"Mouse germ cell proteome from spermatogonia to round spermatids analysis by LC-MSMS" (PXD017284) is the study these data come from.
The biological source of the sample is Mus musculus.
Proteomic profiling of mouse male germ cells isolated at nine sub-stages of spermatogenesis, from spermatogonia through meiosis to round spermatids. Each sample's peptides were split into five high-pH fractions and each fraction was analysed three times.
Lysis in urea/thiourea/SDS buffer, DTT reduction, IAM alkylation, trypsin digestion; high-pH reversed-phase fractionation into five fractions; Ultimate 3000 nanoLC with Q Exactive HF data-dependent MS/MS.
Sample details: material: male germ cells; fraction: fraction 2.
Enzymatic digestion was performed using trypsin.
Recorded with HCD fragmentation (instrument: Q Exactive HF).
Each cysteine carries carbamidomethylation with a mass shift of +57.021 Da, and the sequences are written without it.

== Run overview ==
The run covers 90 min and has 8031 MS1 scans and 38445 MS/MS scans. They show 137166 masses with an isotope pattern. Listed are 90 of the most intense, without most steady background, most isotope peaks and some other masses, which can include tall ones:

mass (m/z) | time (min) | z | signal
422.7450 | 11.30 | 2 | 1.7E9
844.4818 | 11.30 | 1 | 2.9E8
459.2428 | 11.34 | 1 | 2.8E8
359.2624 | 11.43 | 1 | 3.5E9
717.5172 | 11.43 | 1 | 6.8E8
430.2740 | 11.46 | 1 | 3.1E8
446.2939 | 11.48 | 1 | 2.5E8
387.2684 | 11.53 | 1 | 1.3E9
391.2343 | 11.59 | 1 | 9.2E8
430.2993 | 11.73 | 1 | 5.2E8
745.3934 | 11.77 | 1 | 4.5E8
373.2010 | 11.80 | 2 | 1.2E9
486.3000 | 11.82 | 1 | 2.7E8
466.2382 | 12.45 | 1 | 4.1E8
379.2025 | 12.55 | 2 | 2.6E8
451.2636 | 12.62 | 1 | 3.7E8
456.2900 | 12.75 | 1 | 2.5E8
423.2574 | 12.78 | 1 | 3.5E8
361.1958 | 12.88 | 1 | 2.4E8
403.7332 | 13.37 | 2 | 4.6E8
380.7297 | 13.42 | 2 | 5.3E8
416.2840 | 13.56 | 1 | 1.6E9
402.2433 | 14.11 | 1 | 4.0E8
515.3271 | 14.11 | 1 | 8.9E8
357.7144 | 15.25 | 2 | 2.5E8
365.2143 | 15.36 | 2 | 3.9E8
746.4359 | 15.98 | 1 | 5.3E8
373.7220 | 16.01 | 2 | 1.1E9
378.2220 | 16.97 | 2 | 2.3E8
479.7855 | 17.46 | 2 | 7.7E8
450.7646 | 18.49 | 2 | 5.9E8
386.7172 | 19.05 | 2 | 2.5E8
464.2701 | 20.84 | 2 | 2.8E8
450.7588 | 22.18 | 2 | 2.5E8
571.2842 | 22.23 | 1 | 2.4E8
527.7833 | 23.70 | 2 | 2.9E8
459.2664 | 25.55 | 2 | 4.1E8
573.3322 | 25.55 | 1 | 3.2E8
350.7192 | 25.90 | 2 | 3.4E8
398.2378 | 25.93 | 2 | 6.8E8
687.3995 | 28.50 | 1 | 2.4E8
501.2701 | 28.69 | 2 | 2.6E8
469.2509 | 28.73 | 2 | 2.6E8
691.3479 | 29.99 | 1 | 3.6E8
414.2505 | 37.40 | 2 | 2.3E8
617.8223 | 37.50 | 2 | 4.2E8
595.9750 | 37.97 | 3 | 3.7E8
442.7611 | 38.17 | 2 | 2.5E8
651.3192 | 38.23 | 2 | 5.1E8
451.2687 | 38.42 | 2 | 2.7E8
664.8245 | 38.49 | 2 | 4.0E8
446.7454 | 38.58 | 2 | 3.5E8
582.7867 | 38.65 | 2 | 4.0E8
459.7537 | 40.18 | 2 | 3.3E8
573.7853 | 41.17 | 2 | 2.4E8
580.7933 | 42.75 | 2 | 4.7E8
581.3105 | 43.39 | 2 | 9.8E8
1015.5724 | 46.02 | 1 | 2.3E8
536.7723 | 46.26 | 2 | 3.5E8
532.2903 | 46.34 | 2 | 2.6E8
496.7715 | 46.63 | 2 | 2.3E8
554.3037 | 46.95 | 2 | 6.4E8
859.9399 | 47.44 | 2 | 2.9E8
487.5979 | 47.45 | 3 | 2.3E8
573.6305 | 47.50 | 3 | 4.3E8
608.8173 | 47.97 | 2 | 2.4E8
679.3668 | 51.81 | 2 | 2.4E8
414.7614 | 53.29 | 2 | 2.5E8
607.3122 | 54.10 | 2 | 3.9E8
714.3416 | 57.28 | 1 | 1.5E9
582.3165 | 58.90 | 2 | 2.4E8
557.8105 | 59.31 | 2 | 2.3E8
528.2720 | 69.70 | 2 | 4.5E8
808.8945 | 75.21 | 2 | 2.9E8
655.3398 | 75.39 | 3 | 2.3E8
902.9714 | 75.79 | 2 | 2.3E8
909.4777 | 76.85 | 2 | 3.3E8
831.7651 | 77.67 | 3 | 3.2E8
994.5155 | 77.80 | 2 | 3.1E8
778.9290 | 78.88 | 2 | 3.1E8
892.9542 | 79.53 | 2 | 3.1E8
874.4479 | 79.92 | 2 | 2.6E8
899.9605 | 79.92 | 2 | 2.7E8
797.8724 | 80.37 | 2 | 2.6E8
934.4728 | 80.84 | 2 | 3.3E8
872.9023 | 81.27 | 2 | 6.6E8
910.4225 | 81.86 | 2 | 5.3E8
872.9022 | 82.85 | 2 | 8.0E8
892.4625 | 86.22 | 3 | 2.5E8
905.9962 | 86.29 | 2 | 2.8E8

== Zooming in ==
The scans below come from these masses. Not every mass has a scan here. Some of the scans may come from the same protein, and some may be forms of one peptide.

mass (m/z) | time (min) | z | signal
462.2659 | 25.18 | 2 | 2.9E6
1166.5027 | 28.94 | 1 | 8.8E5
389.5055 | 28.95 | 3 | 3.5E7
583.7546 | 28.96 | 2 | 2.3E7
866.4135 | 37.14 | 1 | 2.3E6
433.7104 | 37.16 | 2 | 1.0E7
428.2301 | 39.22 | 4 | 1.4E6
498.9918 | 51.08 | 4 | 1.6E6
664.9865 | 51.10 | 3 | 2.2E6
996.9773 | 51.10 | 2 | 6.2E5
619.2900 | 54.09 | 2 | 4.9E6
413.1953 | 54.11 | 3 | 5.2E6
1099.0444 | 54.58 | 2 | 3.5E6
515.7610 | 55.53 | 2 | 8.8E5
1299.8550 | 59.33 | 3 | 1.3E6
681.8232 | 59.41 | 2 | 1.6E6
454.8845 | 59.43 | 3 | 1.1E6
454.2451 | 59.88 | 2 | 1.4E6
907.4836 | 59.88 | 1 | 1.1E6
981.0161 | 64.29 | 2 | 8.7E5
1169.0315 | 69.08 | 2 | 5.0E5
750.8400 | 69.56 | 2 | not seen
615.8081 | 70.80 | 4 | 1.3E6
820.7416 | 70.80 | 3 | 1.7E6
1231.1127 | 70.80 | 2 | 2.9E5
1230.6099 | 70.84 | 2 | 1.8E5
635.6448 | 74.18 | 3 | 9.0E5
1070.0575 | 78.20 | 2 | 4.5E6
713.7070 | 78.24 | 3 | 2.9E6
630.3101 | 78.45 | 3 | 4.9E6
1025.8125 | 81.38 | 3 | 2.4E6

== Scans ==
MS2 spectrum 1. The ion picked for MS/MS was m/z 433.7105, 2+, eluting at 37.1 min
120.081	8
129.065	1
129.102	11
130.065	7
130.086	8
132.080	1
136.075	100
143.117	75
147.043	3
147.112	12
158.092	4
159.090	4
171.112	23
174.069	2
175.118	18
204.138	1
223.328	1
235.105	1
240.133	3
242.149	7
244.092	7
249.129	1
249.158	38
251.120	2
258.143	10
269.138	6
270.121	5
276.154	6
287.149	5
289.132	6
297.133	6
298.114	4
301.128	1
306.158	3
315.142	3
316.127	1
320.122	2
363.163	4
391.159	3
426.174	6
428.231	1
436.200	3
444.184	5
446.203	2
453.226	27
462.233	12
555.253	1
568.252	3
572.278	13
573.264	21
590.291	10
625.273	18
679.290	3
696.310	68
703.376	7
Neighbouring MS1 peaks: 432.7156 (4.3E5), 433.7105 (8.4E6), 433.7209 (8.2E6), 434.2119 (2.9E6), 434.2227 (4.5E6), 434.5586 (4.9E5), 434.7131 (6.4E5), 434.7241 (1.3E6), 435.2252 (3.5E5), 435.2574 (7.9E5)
Peak annotations:
* 175.118 = y1
* 306.158 = y2
* 453.226 = y3
* 568.252 = y4
* 625.273 = y5
* 696.310 = y6
* 171.112 = b2
* 242.149 = b3
* 158.092 = y1-17
* 289.132 = y2-17
* 436.200 = y3-17
* 143.117 = a2
* 129.065 = int AG
* 244.092 = int AGD
* 320.122 = int GDF
* 391.159 = int AGDF
* 120.081 = F immonium
Sequence: AVAGDFMR
Posterior probability: 0.99
Other possibilities: none

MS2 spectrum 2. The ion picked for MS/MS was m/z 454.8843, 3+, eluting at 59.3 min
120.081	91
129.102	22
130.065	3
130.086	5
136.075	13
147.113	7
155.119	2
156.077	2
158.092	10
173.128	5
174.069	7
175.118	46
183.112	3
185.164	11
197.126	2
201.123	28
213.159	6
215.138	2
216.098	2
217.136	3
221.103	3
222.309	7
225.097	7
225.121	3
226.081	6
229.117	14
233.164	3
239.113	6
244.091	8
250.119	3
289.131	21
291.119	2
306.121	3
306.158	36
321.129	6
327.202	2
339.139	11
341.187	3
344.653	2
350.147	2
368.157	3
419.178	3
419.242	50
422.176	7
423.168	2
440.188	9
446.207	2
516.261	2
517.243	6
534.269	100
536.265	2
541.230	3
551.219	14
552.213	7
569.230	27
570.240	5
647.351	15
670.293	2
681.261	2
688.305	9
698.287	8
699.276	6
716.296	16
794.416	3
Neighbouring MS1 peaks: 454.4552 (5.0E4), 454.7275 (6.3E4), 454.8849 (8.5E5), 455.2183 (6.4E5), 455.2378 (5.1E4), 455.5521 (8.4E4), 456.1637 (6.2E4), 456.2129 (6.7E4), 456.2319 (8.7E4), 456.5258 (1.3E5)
Peak annotations:
* 175.118 = y1
* 306.158 = y2
* 419.242 = y3
* 534.269 = y4
* 647.351 = y5
* 794.416 = y6
* 339.139 = b3
* 440.188 = b4
* 569.230 = b5
* 716.296 = b6
* 158.092 = y1-17
* 289.131 = y2-17
* 516.261 = y4-18
* 517.243 = y4-17
* 321.129 = b3-18
* 422.176 = b4-18
* 551.219 = b5-18
* 698.287 = b6-18
* 699.276 = b6-17
* 688.305 = a6
* 201.123 = int LD-28
* 221.103 = int HT-18
* 225.097 = int SH
* 229.117 = int LD
* 239.113 = int HT
* 350.147 = int HTE-18
* 368.157 = int HTE
* 120.081 = F immonium
Sequence: NSHTEFLDIMR
Posterior probability: 0.99
Other possibilities: none

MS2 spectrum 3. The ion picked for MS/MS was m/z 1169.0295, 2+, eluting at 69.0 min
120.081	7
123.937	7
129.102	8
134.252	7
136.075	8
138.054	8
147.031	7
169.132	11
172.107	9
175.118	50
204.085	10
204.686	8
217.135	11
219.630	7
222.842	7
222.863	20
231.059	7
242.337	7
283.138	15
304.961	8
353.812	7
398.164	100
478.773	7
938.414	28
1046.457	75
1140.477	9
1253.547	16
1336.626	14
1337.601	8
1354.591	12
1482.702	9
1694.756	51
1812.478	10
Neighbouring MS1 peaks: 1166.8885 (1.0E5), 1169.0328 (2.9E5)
Peak annotations:
* 175.118 = y1
* 938.414 = y7
* 1140.477 = y9
* 1253.547 = y10
* 1354.591 = y11
* 1482.702 = y12
* 1694.756 = y14
* 1046.457 = y18^2
* 1337.601 = y11-17
* 217.135 = a2
* 283.138 = int PGQ
* 398.164 = int PGQD
* 120.081 = F immonium
Sequence: LMPGQDPDKTISDMFQNQDR via the M+1 peak
Posterior probability: 0.90
Other possibilities: none

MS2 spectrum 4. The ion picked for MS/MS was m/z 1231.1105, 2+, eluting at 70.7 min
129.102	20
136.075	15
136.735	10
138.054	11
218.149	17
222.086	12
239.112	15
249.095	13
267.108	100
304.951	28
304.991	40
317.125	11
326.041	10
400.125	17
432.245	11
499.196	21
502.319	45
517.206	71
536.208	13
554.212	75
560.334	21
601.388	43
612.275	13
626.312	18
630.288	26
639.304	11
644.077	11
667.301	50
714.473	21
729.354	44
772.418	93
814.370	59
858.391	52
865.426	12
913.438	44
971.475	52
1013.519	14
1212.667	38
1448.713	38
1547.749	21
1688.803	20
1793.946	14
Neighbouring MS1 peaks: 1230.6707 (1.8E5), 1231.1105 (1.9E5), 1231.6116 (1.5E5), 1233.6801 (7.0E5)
Peak annotations:
* 218.149 = y2
* 432.245 = y4
* 560.334 = y5
* 772.418 = y7
* 1448.713 = y13
* 267.108 = b2
* 667.301 = b6
* 814.370 = b7
* 913.438 = b8
* 1688.803 = b15
* 129.102 = y1-18
* 249.095 = b2-18
* 536.208 = b5-18
* 239.112 = a2
* 639.304 = a6
* 626.312 = int PDKVDA
Sequence: HESAEIFVVCQGFLAPDKVDAK via the M+1 peak
Posterior probability: 0.90
Other possibilities: none

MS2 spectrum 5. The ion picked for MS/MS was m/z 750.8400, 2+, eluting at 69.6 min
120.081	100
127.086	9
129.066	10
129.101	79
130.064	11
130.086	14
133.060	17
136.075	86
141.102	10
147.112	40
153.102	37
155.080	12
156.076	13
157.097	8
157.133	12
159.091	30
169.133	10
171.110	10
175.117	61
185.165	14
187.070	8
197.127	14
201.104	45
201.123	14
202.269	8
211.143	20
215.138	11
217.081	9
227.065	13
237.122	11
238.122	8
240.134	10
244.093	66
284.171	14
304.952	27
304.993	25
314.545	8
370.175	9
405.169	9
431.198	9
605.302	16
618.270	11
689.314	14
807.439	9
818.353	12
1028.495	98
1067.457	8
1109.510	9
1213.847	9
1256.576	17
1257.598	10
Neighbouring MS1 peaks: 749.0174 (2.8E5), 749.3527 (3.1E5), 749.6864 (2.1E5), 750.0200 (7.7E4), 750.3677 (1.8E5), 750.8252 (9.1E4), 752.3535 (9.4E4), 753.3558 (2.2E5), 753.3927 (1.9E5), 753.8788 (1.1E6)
Peak annotations:
* 175.117 = y1
* 618.270 = y4
* 689.314 = y5
* 818.353 = y6
* 1028.495 = y8
* 1256.576 = y10
* 244.093 = b2
* 227.065 = b2-17
* 159.091 = W immonium
Sequence: DQPMPLEAWCPR via the M+1 peak
Posterior probability: 0.99
Other possibilities: none

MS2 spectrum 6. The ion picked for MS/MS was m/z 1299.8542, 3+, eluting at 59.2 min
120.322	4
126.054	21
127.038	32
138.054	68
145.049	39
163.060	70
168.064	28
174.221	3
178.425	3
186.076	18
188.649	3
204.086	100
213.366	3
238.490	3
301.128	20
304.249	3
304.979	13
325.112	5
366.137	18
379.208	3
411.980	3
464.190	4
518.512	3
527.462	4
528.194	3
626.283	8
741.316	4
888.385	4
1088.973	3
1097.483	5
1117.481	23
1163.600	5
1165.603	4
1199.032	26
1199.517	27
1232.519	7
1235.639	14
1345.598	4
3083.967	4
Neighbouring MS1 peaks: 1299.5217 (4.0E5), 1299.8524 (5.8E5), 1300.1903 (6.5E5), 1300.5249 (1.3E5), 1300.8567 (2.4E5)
Peak annotations:
* 626.283 = y5
* 741.316 = y6
* 888.385 = y7
* 1117.481 = y10
* 1232.519 = y11
* 1345.598 = y12
* 301.128 = b2
* 464.190 = b3
* 138.054 = oxonium HexNAc fragment
* 168.064 = oxonium HexNAc-2H2O
* 186.076 = oxonium HexNAc-H2O
* 204.086 = oxonium HexNAc
* 366.137 = oxonium HexHexNAc
* 528.194 = oxonium Hex2HexNAc
* 1097.483 = Y0^2
* 1199.032 = Y1^2
Sequence: YHYN(+1702.58)GTLLDGTAFDNSYSR via the M+1 peak
Posterior probability: 0.90
Other possibilities: none

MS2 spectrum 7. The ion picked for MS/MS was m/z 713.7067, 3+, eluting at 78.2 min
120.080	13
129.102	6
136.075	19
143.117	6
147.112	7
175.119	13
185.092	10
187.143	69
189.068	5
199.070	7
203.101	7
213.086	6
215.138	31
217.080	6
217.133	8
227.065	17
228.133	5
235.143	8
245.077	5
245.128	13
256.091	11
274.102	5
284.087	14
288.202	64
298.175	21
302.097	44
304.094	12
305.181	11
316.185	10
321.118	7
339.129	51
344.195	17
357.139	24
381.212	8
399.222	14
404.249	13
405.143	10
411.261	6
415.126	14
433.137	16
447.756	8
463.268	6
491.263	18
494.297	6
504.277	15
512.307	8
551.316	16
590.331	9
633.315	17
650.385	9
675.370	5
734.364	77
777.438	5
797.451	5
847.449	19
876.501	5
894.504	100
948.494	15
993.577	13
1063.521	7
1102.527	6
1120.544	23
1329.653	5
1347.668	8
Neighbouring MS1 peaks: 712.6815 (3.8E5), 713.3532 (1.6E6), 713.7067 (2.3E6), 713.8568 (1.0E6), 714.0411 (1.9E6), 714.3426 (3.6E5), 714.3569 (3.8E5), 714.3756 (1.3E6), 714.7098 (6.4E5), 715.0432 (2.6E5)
Peak annotations:
* 175.119 = y1
* 288.202 = y2
* 504.277 = y4
* 633.315 = y5
* 734.364 = y6
* 847.449 = y7
* 948.494 = y8
* 1063.521 = y9
* 1120.544 = y10
* 1347.668 = y13
* 215.138 = b2
* 316.185 = b3
* 1102.527 = y10-18
* 1329.653 = y13-18
* 298.175 = b3-18
* 399.222 = b4-18
* 512.307 = b5-18
* 675.370 = b6-18
* 187.143 = a2
* 185.092 = int TT-18
* 199.070 = int DT-18
* 203.101 = int TT
* 217.080 = int DT
* 228.133 = int GGL
* 256.091 = int GDT-18
* 274.102 = int GDT
* 136.075 = Y immonium
Sequence: TITTLYVGGLGDTITETDLR
Posterior probability: 0.99
Other possibilities: none

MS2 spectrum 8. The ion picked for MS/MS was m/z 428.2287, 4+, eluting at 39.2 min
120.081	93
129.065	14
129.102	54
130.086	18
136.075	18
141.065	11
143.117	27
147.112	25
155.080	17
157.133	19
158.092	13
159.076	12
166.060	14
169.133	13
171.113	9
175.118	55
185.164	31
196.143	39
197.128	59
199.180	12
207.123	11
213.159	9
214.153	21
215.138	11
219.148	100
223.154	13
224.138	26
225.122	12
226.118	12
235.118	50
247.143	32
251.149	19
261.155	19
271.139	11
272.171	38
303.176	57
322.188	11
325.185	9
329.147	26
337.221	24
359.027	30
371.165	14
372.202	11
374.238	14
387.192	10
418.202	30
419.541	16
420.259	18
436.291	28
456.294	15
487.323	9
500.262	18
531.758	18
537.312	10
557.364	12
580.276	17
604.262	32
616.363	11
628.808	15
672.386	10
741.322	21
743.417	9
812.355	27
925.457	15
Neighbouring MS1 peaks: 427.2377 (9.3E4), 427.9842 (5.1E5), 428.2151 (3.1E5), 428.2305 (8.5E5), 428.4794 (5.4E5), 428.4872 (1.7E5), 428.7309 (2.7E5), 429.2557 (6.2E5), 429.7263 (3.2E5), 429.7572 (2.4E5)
Peak annotations:
* 175.118 = y1
* 303.176 = y3
* 418.202 = y4
* 604.262 = y6
* 741.322 = y7
* 371.165 = y7^2
* 812.355 = y8
* 925.457 = y9
* 531.758 = y10^2
* 580.276 = y11^2
* 387.192 = y11^3
* 628.808 = y12^2
* 419.541 = y12^3
* 158.092 = y1-17
* 224.138 = b2-18
* 225.122 = b2-17
* 337.221 = b3-18
* 436.291 = b4-18
* 214.153 = a2
* 322.188 = int HLA
Sequence: QLIVPPHLAHGEN(+0.98)GAR
Posterior probability: 0.99
Other possibilities: none

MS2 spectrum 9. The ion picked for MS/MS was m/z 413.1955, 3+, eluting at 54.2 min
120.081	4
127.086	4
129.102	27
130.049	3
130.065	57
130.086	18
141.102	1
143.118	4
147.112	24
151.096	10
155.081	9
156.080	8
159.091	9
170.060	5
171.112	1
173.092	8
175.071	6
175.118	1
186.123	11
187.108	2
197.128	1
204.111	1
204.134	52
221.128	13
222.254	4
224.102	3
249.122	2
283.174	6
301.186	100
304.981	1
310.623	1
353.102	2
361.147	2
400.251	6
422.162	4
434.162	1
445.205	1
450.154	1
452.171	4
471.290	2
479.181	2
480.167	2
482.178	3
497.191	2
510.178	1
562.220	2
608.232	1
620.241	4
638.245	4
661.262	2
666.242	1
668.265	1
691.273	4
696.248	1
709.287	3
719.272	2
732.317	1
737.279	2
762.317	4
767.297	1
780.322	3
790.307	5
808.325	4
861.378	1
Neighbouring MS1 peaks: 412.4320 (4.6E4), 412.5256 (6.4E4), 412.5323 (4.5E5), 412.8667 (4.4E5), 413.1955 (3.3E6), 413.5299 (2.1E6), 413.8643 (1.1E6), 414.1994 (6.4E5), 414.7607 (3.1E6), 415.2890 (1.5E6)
Peak annotations:
* 147.112 = y1
* 204.134 = y2
* 301.186 = y3
* 151.096 = y3^2
* 400.251 = y4
* 471.290 = y5
* 510.178 = b5
* 696.248 = b6
* 767.297 = b7
* 129.102 = y1-18
* 130.086 = y1-17
* 186.123 = y2-18
* 187.108 = y2-17
* 283.174 = y3-18
* 482.178 = a5
* 127.086 = int PG-28
* 143.118 = int AV-28
* 155.081 = int PG
* 171.112 = int AV
* 197.128 = int VP
* 159.091 = W immonium
Sequence: DSPSVWAAVPGK, carrying an aluminium ion in place of three protons (+23.958 Da) at an undetermined site
Posterior probability: 0.90
Other possibilities: none

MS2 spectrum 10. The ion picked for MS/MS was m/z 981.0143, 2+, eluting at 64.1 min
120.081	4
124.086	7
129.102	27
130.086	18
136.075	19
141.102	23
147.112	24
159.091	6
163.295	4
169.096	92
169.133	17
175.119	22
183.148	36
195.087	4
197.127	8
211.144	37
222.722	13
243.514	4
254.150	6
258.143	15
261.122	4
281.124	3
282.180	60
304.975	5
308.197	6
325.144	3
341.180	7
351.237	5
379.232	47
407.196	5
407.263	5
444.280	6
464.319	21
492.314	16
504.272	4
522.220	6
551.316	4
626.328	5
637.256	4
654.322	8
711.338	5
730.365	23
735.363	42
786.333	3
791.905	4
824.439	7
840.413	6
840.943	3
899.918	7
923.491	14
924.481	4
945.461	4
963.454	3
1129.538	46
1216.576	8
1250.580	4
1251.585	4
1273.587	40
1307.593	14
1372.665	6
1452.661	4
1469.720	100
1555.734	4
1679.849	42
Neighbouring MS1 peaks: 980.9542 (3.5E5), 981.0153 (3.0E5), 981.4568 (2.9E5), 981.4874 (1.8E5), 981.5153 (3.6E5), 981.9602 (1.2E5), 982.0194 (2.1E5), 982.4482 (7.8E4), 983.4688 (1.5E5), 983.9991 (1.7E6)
Peak annotations:
* 175.119 = y1
* 504.272 = y4
* 730.365 = y6
* 945.461 = y8
* 1129.538 = y10
* 1216.576 = y11
* 1273.587 = y12
* 1372.665 = y13
* 1469.720 = y14
* 735.363 = y14^2
* 791.905 = y15^2
* 1679.849 = y16
* 169.096 = b2
* 282.180 = b3
* 379.232 = b4
* 492.314 = b5
* 840.413 = y7-18
* 923.491 = y18-18^2
* 141.102 = a2
* 351.237 = a4
* 464.319 = a5
* 169.133 = int PV-28
* 183.148 = int LP-28
* 197.127 = int PV
* 211.144 = int LP
* 254.150 = int PVG
* 308.197 = int PLP
* 341.180 = int PVGS
* 407.263 = int PLPV
* 551.316 = int PLPVGS
Sequence: PALPLPVGSPSSQPESLER
Posterior probability: 0.99
Other possibilities: none

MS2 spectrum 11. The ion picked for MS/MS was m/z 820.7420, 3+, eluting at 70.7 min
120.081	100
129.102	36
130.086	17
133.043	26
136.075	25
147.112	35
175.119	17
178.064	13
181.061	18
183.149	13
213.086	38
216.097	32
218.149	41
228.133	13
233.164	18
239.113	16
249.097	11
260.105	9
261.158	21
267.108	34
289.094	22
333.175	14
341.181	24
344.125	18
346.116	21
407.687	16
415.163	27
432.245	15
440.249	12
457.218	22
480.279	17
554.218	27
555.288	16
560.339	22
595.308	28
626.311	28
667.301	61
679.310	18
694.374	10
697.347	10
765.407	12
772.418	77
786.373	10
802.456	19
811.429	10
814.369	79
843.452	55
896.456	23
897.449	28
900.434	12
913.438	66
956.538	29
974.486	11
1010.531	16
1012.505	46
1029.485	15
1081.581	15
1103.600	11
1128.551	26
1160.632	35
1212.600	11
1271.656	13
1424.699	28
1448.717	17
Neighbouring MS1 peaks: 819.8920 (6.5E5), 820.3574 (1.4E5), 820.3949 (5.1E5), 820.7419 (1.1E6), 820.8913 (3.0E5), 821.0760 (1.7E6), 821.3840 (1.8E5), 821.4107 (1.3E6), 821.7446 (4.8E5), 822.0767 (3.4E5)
Peak annotations:
* 147.112 = y1
* 218.149 = y2
* 333.175 = y3
* 432.245 = y4
* 560.339 = y5
* 772.418 = y7
* 843.452 = y8
* 956.538 = y9
* 1103.600 = y10
* 1160.632 = y11
* 1448.717 = y13
* 267.108 = b2
* 554.218 = b5
* 667.301 = b6
* 814.369 = b7
* 407.687 = b7^2
* 913.438 = b8
* 457.218 = b8^2
* 1012.505 = b9
* 679.310 = b12^2
* 129.102 = y1-18
* 130.086 = y1-17
* 1271.656 = y12-17
* 249.097 = b2-18
* 239.113 = a2
* 786.373 = a7
* 213.086 = int PD
* 233.164 = int IF-28
* 260.105 = int VC
* 261.158 = int IF
* 289.094 = int CQ
* 341.181 = int PDK
* 346.116 = int CQG
* 440.249 = int PDKV
* 626.311 = int PDKVDA
* 120.081 = F immonium
* 133.043 = C(cam) immonium
Sequence: HESAEIFVVCQGFLAPDKVDAK
Posterior probability: 0.99
Other possibilities: none

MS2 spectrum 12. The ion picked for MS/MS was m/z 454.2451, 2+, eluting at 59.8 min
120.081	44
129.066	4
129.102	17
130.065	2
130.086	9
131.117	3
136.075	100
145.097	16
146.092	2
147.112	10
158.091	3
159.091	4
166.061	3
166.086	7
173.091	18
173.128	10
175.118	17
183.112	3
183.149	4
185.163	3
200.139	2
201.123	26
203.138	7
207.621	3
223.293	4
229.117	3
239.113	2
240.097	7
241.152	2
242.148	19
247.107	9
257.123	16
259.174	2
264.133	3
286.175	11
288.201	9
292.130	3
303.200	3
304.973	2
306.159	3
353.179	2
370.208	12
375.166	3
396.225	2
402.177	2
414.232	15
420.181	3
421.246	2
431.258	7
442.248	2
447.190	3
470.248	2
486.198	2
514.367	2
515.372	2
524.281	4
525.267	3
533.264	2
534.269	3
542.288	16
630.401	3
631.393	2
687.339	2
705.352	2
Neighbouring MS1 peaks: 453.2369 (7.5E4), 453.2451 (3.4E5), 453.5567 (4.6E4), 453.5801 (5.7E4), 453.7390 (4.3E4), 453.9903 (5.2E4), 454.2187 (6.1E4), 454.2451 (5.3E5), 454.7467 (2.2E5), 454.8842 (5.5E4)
Peak annotations:
* 203.138 = y2
* 173.091 = b2
* 286.175 = b3
* 414.232 = b4
* 542.288 = b5
* 705.352 = b6
* 396.225 = b4-18
* 524.281 = b5-18
* 525.267 = b5-17
* 687.339 = b6-18
* 145.097 = a2
* 370.208 = int LQQ
* 136.075 = Y immonium
Sequence: TALQQYLA
Posterior probability: 0.95
Other possibilities: none

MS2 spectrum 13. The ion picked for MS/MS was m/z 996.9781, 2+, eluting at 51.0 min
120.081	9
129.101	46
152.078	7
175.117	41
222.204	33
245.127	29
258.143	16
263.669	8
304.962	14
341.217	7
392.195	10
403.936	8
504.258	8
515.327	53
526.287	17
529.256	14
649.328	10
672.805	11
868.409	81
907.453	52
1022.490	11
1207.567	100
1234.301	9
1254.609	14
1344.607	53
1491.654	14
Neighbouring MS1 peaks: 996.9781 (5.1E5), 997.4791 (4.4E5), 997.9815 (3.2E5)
Peak annotations:
* 175.117 = y1
* 515.327 = y4
* 907.453 = y7
* 1022.490 = y8
* 1207.567 = y10
* 1344.607 = y11
* 672.805 = y11^2
* 868.409 = y14^2
* 258.143 = b2
* 649.328 = b5
* 245.127 = int PF
* 341.217 = int QLV
* 392.195 = int PFF
* 120.081 = F immonium
Sequence: KEPFFHGQDNYDQLVR
Posterior probability: 0.90
Other possibilities: none

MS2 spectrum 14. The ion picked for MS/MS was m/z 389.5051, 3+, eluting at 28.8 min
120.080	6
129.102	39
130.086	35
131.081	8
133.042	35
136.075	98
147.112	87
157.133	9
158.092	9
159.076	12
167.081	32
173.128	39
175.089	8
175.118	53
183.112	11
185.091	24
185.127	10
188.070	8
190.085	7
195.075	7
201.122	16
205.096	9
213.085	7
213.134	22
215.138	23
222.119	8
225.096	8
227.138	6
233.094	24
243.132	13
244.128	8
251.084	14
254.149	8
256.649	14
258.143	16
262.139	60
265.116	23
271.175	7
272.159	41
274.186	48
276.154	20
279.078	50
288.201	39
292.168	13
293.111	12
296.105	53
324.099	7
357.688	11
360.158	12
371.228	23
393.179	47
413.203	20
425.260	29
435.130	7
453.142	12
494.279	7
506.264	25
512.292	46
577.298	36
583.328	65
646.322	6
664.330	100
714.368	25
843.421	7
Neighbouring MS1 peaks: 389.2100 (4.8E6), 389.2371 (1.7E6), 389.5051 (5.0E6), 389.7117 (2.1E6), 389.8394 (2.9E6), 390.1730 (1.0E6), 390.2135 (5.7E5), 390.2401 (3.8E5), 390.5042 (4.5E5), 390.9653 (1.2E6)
Peak annotations:
* 175.118 = y1
* 288.201 = y2
* 425.260 = y3
* 213.134 = y3^2
* 512.292 = y4
* 256.649 = y4^2
* 583.328 = y5
* 292.168 = y5^2
* 714.368 = y6
* 357.688 = y6^2
* 324.099 = b2
* 453.142 = b3
* 158.092 = y1-17
* 271.175 = y2-17
* 494.279 = y4-18
* 413.203 = y7-18^2
* 435.130 = b3-18
* 133.042 = a1
* 296.105 = a2
* 136.075 = Y immonium
Sequence: CYEMASHLR
Posterior probability: 0.99
Other possibilities: none

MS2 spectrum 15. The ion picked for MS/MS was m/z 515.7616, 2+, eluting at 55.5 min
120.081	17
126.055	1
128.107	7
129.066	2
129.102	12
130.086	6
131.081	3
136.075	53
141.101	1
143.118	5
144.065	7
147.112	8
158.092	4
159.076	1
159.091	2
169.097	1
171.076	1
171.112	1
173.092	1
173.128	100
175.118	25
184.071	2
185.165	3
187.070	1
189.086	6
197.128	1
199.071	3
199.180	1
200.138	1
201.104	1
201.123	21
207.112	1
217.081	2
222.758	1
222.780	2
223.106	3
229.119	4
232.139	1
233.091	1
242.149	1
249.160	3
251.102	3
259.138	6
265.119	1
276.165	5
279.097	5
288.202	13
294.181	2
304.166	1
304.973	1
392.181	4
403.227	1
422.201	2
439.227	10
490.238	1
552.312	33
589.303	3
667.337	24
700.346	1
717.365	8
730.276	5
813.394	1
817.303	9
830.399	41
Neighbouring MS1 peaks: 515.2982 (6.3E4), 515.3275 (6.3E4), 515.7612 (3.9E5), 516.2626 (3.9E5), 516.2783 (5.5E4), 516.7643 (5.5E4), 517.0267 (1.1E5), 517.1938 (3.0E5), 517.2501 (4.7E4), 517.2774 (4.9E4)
Peak annotations:
* 175.118 = y1
* 276.165 = y2
* 439.227 = y3
* 552.312 = y4
* 667.337 = y5
* 830.399 = y6
* 201.123 = b2
* 158.092 = y1-17
* 259.138 = y2-17
* 422.201 = y3-17
* 173.128 = a2
* 229.119 = int DL
* 251.102 = int YD-28
* 265.119 = int YT
* 279.097 = int YD
* 392.181 = int LYD
* 136.075 = Y immonium
Sequence: SLYDLYTR
Posterior probability: 0.99
Other possibilities: none

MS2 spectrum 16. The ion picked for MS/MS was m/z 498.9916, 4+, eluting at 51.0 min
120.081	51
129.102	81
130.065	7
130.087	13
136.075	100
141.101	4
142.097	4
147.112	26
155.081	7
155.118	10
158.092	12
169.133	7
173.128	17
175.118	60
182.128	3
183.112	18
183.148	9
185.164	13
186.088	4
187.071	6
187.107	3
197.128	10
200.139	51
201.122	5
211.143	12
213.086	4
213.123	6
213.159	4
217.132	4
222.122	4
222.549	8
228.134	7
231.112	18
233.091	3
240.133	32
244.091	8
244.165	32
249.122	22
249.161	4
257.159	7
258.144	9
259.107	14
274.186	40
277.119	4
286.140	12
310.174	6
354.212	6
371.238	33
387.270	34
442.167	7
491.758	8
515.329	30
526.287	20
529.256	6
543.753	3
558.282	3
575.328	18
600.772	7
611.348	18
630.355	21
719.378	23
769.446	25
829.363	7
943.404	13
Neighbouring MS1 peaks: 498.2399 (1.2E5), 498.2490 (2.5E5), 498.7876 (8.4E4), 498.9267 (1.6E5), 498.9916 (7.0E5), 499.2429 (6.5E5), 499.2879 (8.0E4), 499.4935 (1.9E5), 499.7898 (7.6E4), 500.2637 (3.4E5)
The same neutral mass as scan 13, at another charge and at about the same time. The peaks in common include that scan's b2, y1 and y4.
Peak annotations:
* 175.118 = y1
* 274.186 = y2
* 387.270 = y3
* 515.329 = y4
* 630.355 = y5
* 258.144 = b2
* 543.753 = b9^2
* 600.772 = b10^2
* 158.092 = y1-17
* 257.159 = y2-17
* 240.133 = b2-18
* 529.256 = int PFFH
* 120.081 = F immonium
* 136.075 = Y immonium
Sequence: KEPFFHGQDNYDQLVR
Posterior probability: 0.99
Other possibilities: none

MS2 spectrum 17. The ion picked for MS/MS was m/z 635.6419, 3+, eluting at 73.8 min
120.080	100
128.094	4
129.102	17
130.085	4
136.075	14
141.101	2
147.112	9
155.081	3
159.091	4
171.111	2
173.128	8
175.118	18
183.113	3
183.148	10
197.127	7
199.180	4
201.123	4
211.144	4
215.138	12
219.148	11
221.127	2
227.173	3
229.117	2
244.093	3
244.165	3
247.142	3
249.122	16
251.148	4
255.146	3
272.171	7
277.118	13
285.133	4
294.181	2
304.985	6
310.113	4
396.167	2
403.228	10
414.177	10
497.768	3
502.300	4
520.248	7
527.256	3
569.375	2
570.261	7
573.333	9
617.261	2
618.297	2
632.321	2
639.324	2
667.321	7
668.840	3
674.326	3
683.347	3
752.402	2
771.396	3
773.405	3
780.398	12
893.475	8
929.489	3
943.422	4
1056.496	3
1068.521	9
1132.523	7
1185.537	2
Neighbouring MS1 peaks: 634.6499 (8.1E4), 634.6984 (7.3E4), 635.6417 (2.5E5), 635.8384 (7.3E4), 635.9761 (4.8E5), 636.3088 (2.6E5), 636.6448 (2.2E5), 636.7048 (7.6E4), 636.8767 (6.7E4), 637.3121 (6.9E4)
Peak annotations:
* 175.118 = y1
* 403.228 = y3
* 502.300 = y4
* 573.333 = y5
* 1132.523 = y10
* 247.142 = b2
* 773.405 = b6
* 1185.537 = b10
* 771.396 = y7-64
* 1068.521 = y10-64
* 219.148 = a2
* 396.167 = int EFH-18
* 414.177 = int EFH
* 527.256 = int EFHL
* 120.080 = F immonium
Sequence: VFEFHLPAEDM(+15.99)AVIDR
Posterior probability: 0.90
Other possibilities: none

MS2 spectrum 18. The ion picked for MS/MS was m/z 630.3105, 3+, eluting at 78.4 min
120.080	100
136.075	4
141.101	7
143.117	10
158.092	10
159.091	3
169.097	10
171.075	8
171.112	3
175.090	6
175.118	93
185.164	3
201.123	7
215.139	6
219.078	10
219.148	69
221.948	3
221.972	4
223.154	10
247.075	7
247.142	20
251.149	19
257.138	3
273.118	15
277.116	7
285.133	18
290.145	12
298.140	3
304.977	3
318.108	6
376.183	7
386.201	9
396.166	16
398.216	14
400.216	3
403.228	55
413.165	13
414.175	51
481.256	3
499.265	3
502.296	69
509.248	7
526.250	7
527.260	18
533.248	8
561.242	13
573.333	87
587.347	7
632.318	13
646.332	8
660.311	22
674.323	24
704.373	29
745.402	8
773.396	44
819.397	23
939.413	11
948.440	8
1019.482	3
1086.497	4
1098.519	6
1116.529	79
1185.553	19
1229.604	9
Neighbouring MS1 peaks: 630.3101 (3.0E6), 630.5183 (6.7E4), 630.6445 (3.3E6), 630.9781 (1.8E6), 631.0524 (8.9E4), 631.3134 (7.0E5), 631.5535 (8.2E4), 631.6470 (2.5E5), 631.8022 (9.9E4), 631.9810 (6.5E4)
Against scan 17, the neutral mass is about 15.99 Da lighter. The peaks in common include scan 17's b2, b6, b10, y1, y3, y4 and y5. Moved by the same mass: that scan's y10 to 1116.529.
Peak annotations:
* 175.118 = y1
* 290.145 = y2
* 403.228 = y3
* 502.296 = y4
* 573.333 = y5
* 704.373 = y6
* 819.397 = y7
* 948.440 = y8
* 1019.482 = y9
* 1116.529 = y10
* 1229.604 = y11
* 247.142 = b2
* 376.183 = b3
* 660.311 = b5
* 773.396 = b6
* 1185.553 = b10
* 158.092 = y1-17
* 273.118 = y2-17
* 386.201 = y3-17
* 1098.519 = y10-18
* 219.148 = a2
* 632.318 = a5
* 745.402 = a6
* 141.101 = int PA-28
* 143.117 = int AV-28
* 169.097 = int PA
* 171.112 = int AV
* 219.078 = int DM-28
* 223.154 = int HL-28
* 247.075 = int DM
* 251.149 = int HL
* 257.138 = int FH-28
* 277.116 = int FE
* 285.133 = int FH
* 298.140 = int PAE
* 318.108 = int DMA
* 396.166 = int EFH-18
* 398.216 = int FHL
* 413.165 = int PAED
* 414.175 = int EFH
* 527.260 = int EFHL
* 561.242 = int FEFH
* 120.080 = F immonium
Sequence: VFEFHLPAEDMAVIDR
Posterior probability: 0.99
Other possibilities: none

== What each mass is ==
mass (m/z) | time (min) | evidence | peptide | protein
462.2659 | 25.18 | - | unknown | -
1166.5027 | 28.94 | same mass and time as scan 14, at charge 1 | CYEMASHLR | Pfn1
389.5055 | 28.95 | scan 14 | CYEMASHLR | Pfn1
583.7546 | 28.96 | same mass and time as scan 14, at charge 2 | CYEMASHLR | Pfn1
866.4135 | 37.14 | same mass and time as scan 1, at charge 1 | AVAGDFMR | Fkbp10
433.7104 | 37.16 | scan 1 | AVAGDFMR | Fkbp10
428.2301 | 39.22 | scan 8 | QLIVPPHLAHGEN(+0.98)GAR | Fkbp10
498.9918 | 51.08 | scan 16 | KEPFFHGQDNYDQLVR | Csnk2a2
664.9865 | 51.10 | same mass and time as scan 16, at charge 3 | KEPFFHGQDNYDQLVR | Csnk2a2
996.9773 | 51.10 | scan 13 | KEPFFHGQDNYDQLVR | Csnk2a2
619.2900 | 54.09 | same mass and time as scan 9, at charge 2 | DSPSVWAAVPGK with an aluminium ion in place of three protons (+23.958 Da) (unlocalised) | Pfn1
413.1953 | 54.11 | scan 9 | DSPSVWAAVPGK plus an aluminium ion in place of three protons (+23.958 Da), site not determined | Pfn1
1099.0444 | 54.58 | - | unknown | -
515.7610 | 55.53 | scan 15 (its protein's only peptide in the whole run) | SLYDLYTR | Exoc5 (rests on one peptide)
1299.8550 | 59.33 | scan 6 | YHYN(+1702.58)GTLLDGTAFDNSYSR via the M+1 peak | Fkbp10
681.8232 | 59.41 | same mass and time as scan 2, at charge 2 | NSHTEFLDIMR | Tatdn1
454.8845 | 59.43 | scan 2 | NSHTEFLDIMR | Tatdn1
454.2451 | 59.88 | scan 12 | TALQQYLA | Armc8
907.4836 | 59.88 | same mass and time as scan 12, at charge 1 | TALQQYLA | Armc8
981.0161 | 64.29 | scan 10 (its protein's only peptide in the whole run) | PALPLPVGSPSSQPESLER | Dph2 (rests on one peptide)
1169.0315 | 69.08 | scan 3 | LMPGQDPDKTISDMFQNQDR via the M+1 peak | Fkbp10
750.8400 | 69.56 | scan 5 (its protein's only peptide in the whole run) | DQPMPLEAWCPR via the M+1 peak | Cblb (rests on one peptide)
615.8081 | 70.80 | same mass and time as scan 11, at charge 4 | HESAEIFVVCQGFLAPDKVDAK | Ftsj3
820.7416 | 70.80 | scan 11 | HESAEIFVVCQGFLAPDKVDAK | Ftsj3
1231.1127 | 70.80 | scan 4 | HESAEIFVVCQGFLAPDKVDAK via the M+1 peak | Ftsj3
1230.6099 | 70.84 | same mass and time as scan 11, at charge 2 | HESAEIFVVCQGFLAPDKVDAK | Ftsj3
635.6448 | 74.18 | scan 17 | VFEFHLPAEDM(+15.99)AVIDR | Akr1cl
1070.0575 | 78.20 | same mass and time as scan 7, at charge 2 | TITTLYVGGLGDTITETDLR | Rbm22
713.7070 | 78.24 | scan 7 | TITTLYVGGLGDTITETDLR | Rbm22
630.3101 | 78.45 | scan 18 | VFEFHLPAEDMAVIDR | Akr1cl
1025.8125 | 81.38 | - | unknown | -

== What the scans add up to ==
- Scans 1, 3, 6 and 8: 4 peptides of Peptidyl-prolyl cis-trans isomerase FKBP10 (Fkbp10, Q61576). These scans cover residues 178-196, 282-289, 452-467 and 536-555 of its 581 residues.
- Scans 9 and 14: 2 peptides of Profilin-1 (Pfn1, P62962). These scans cover residues 27-38 and 128-136 of its 140 residues.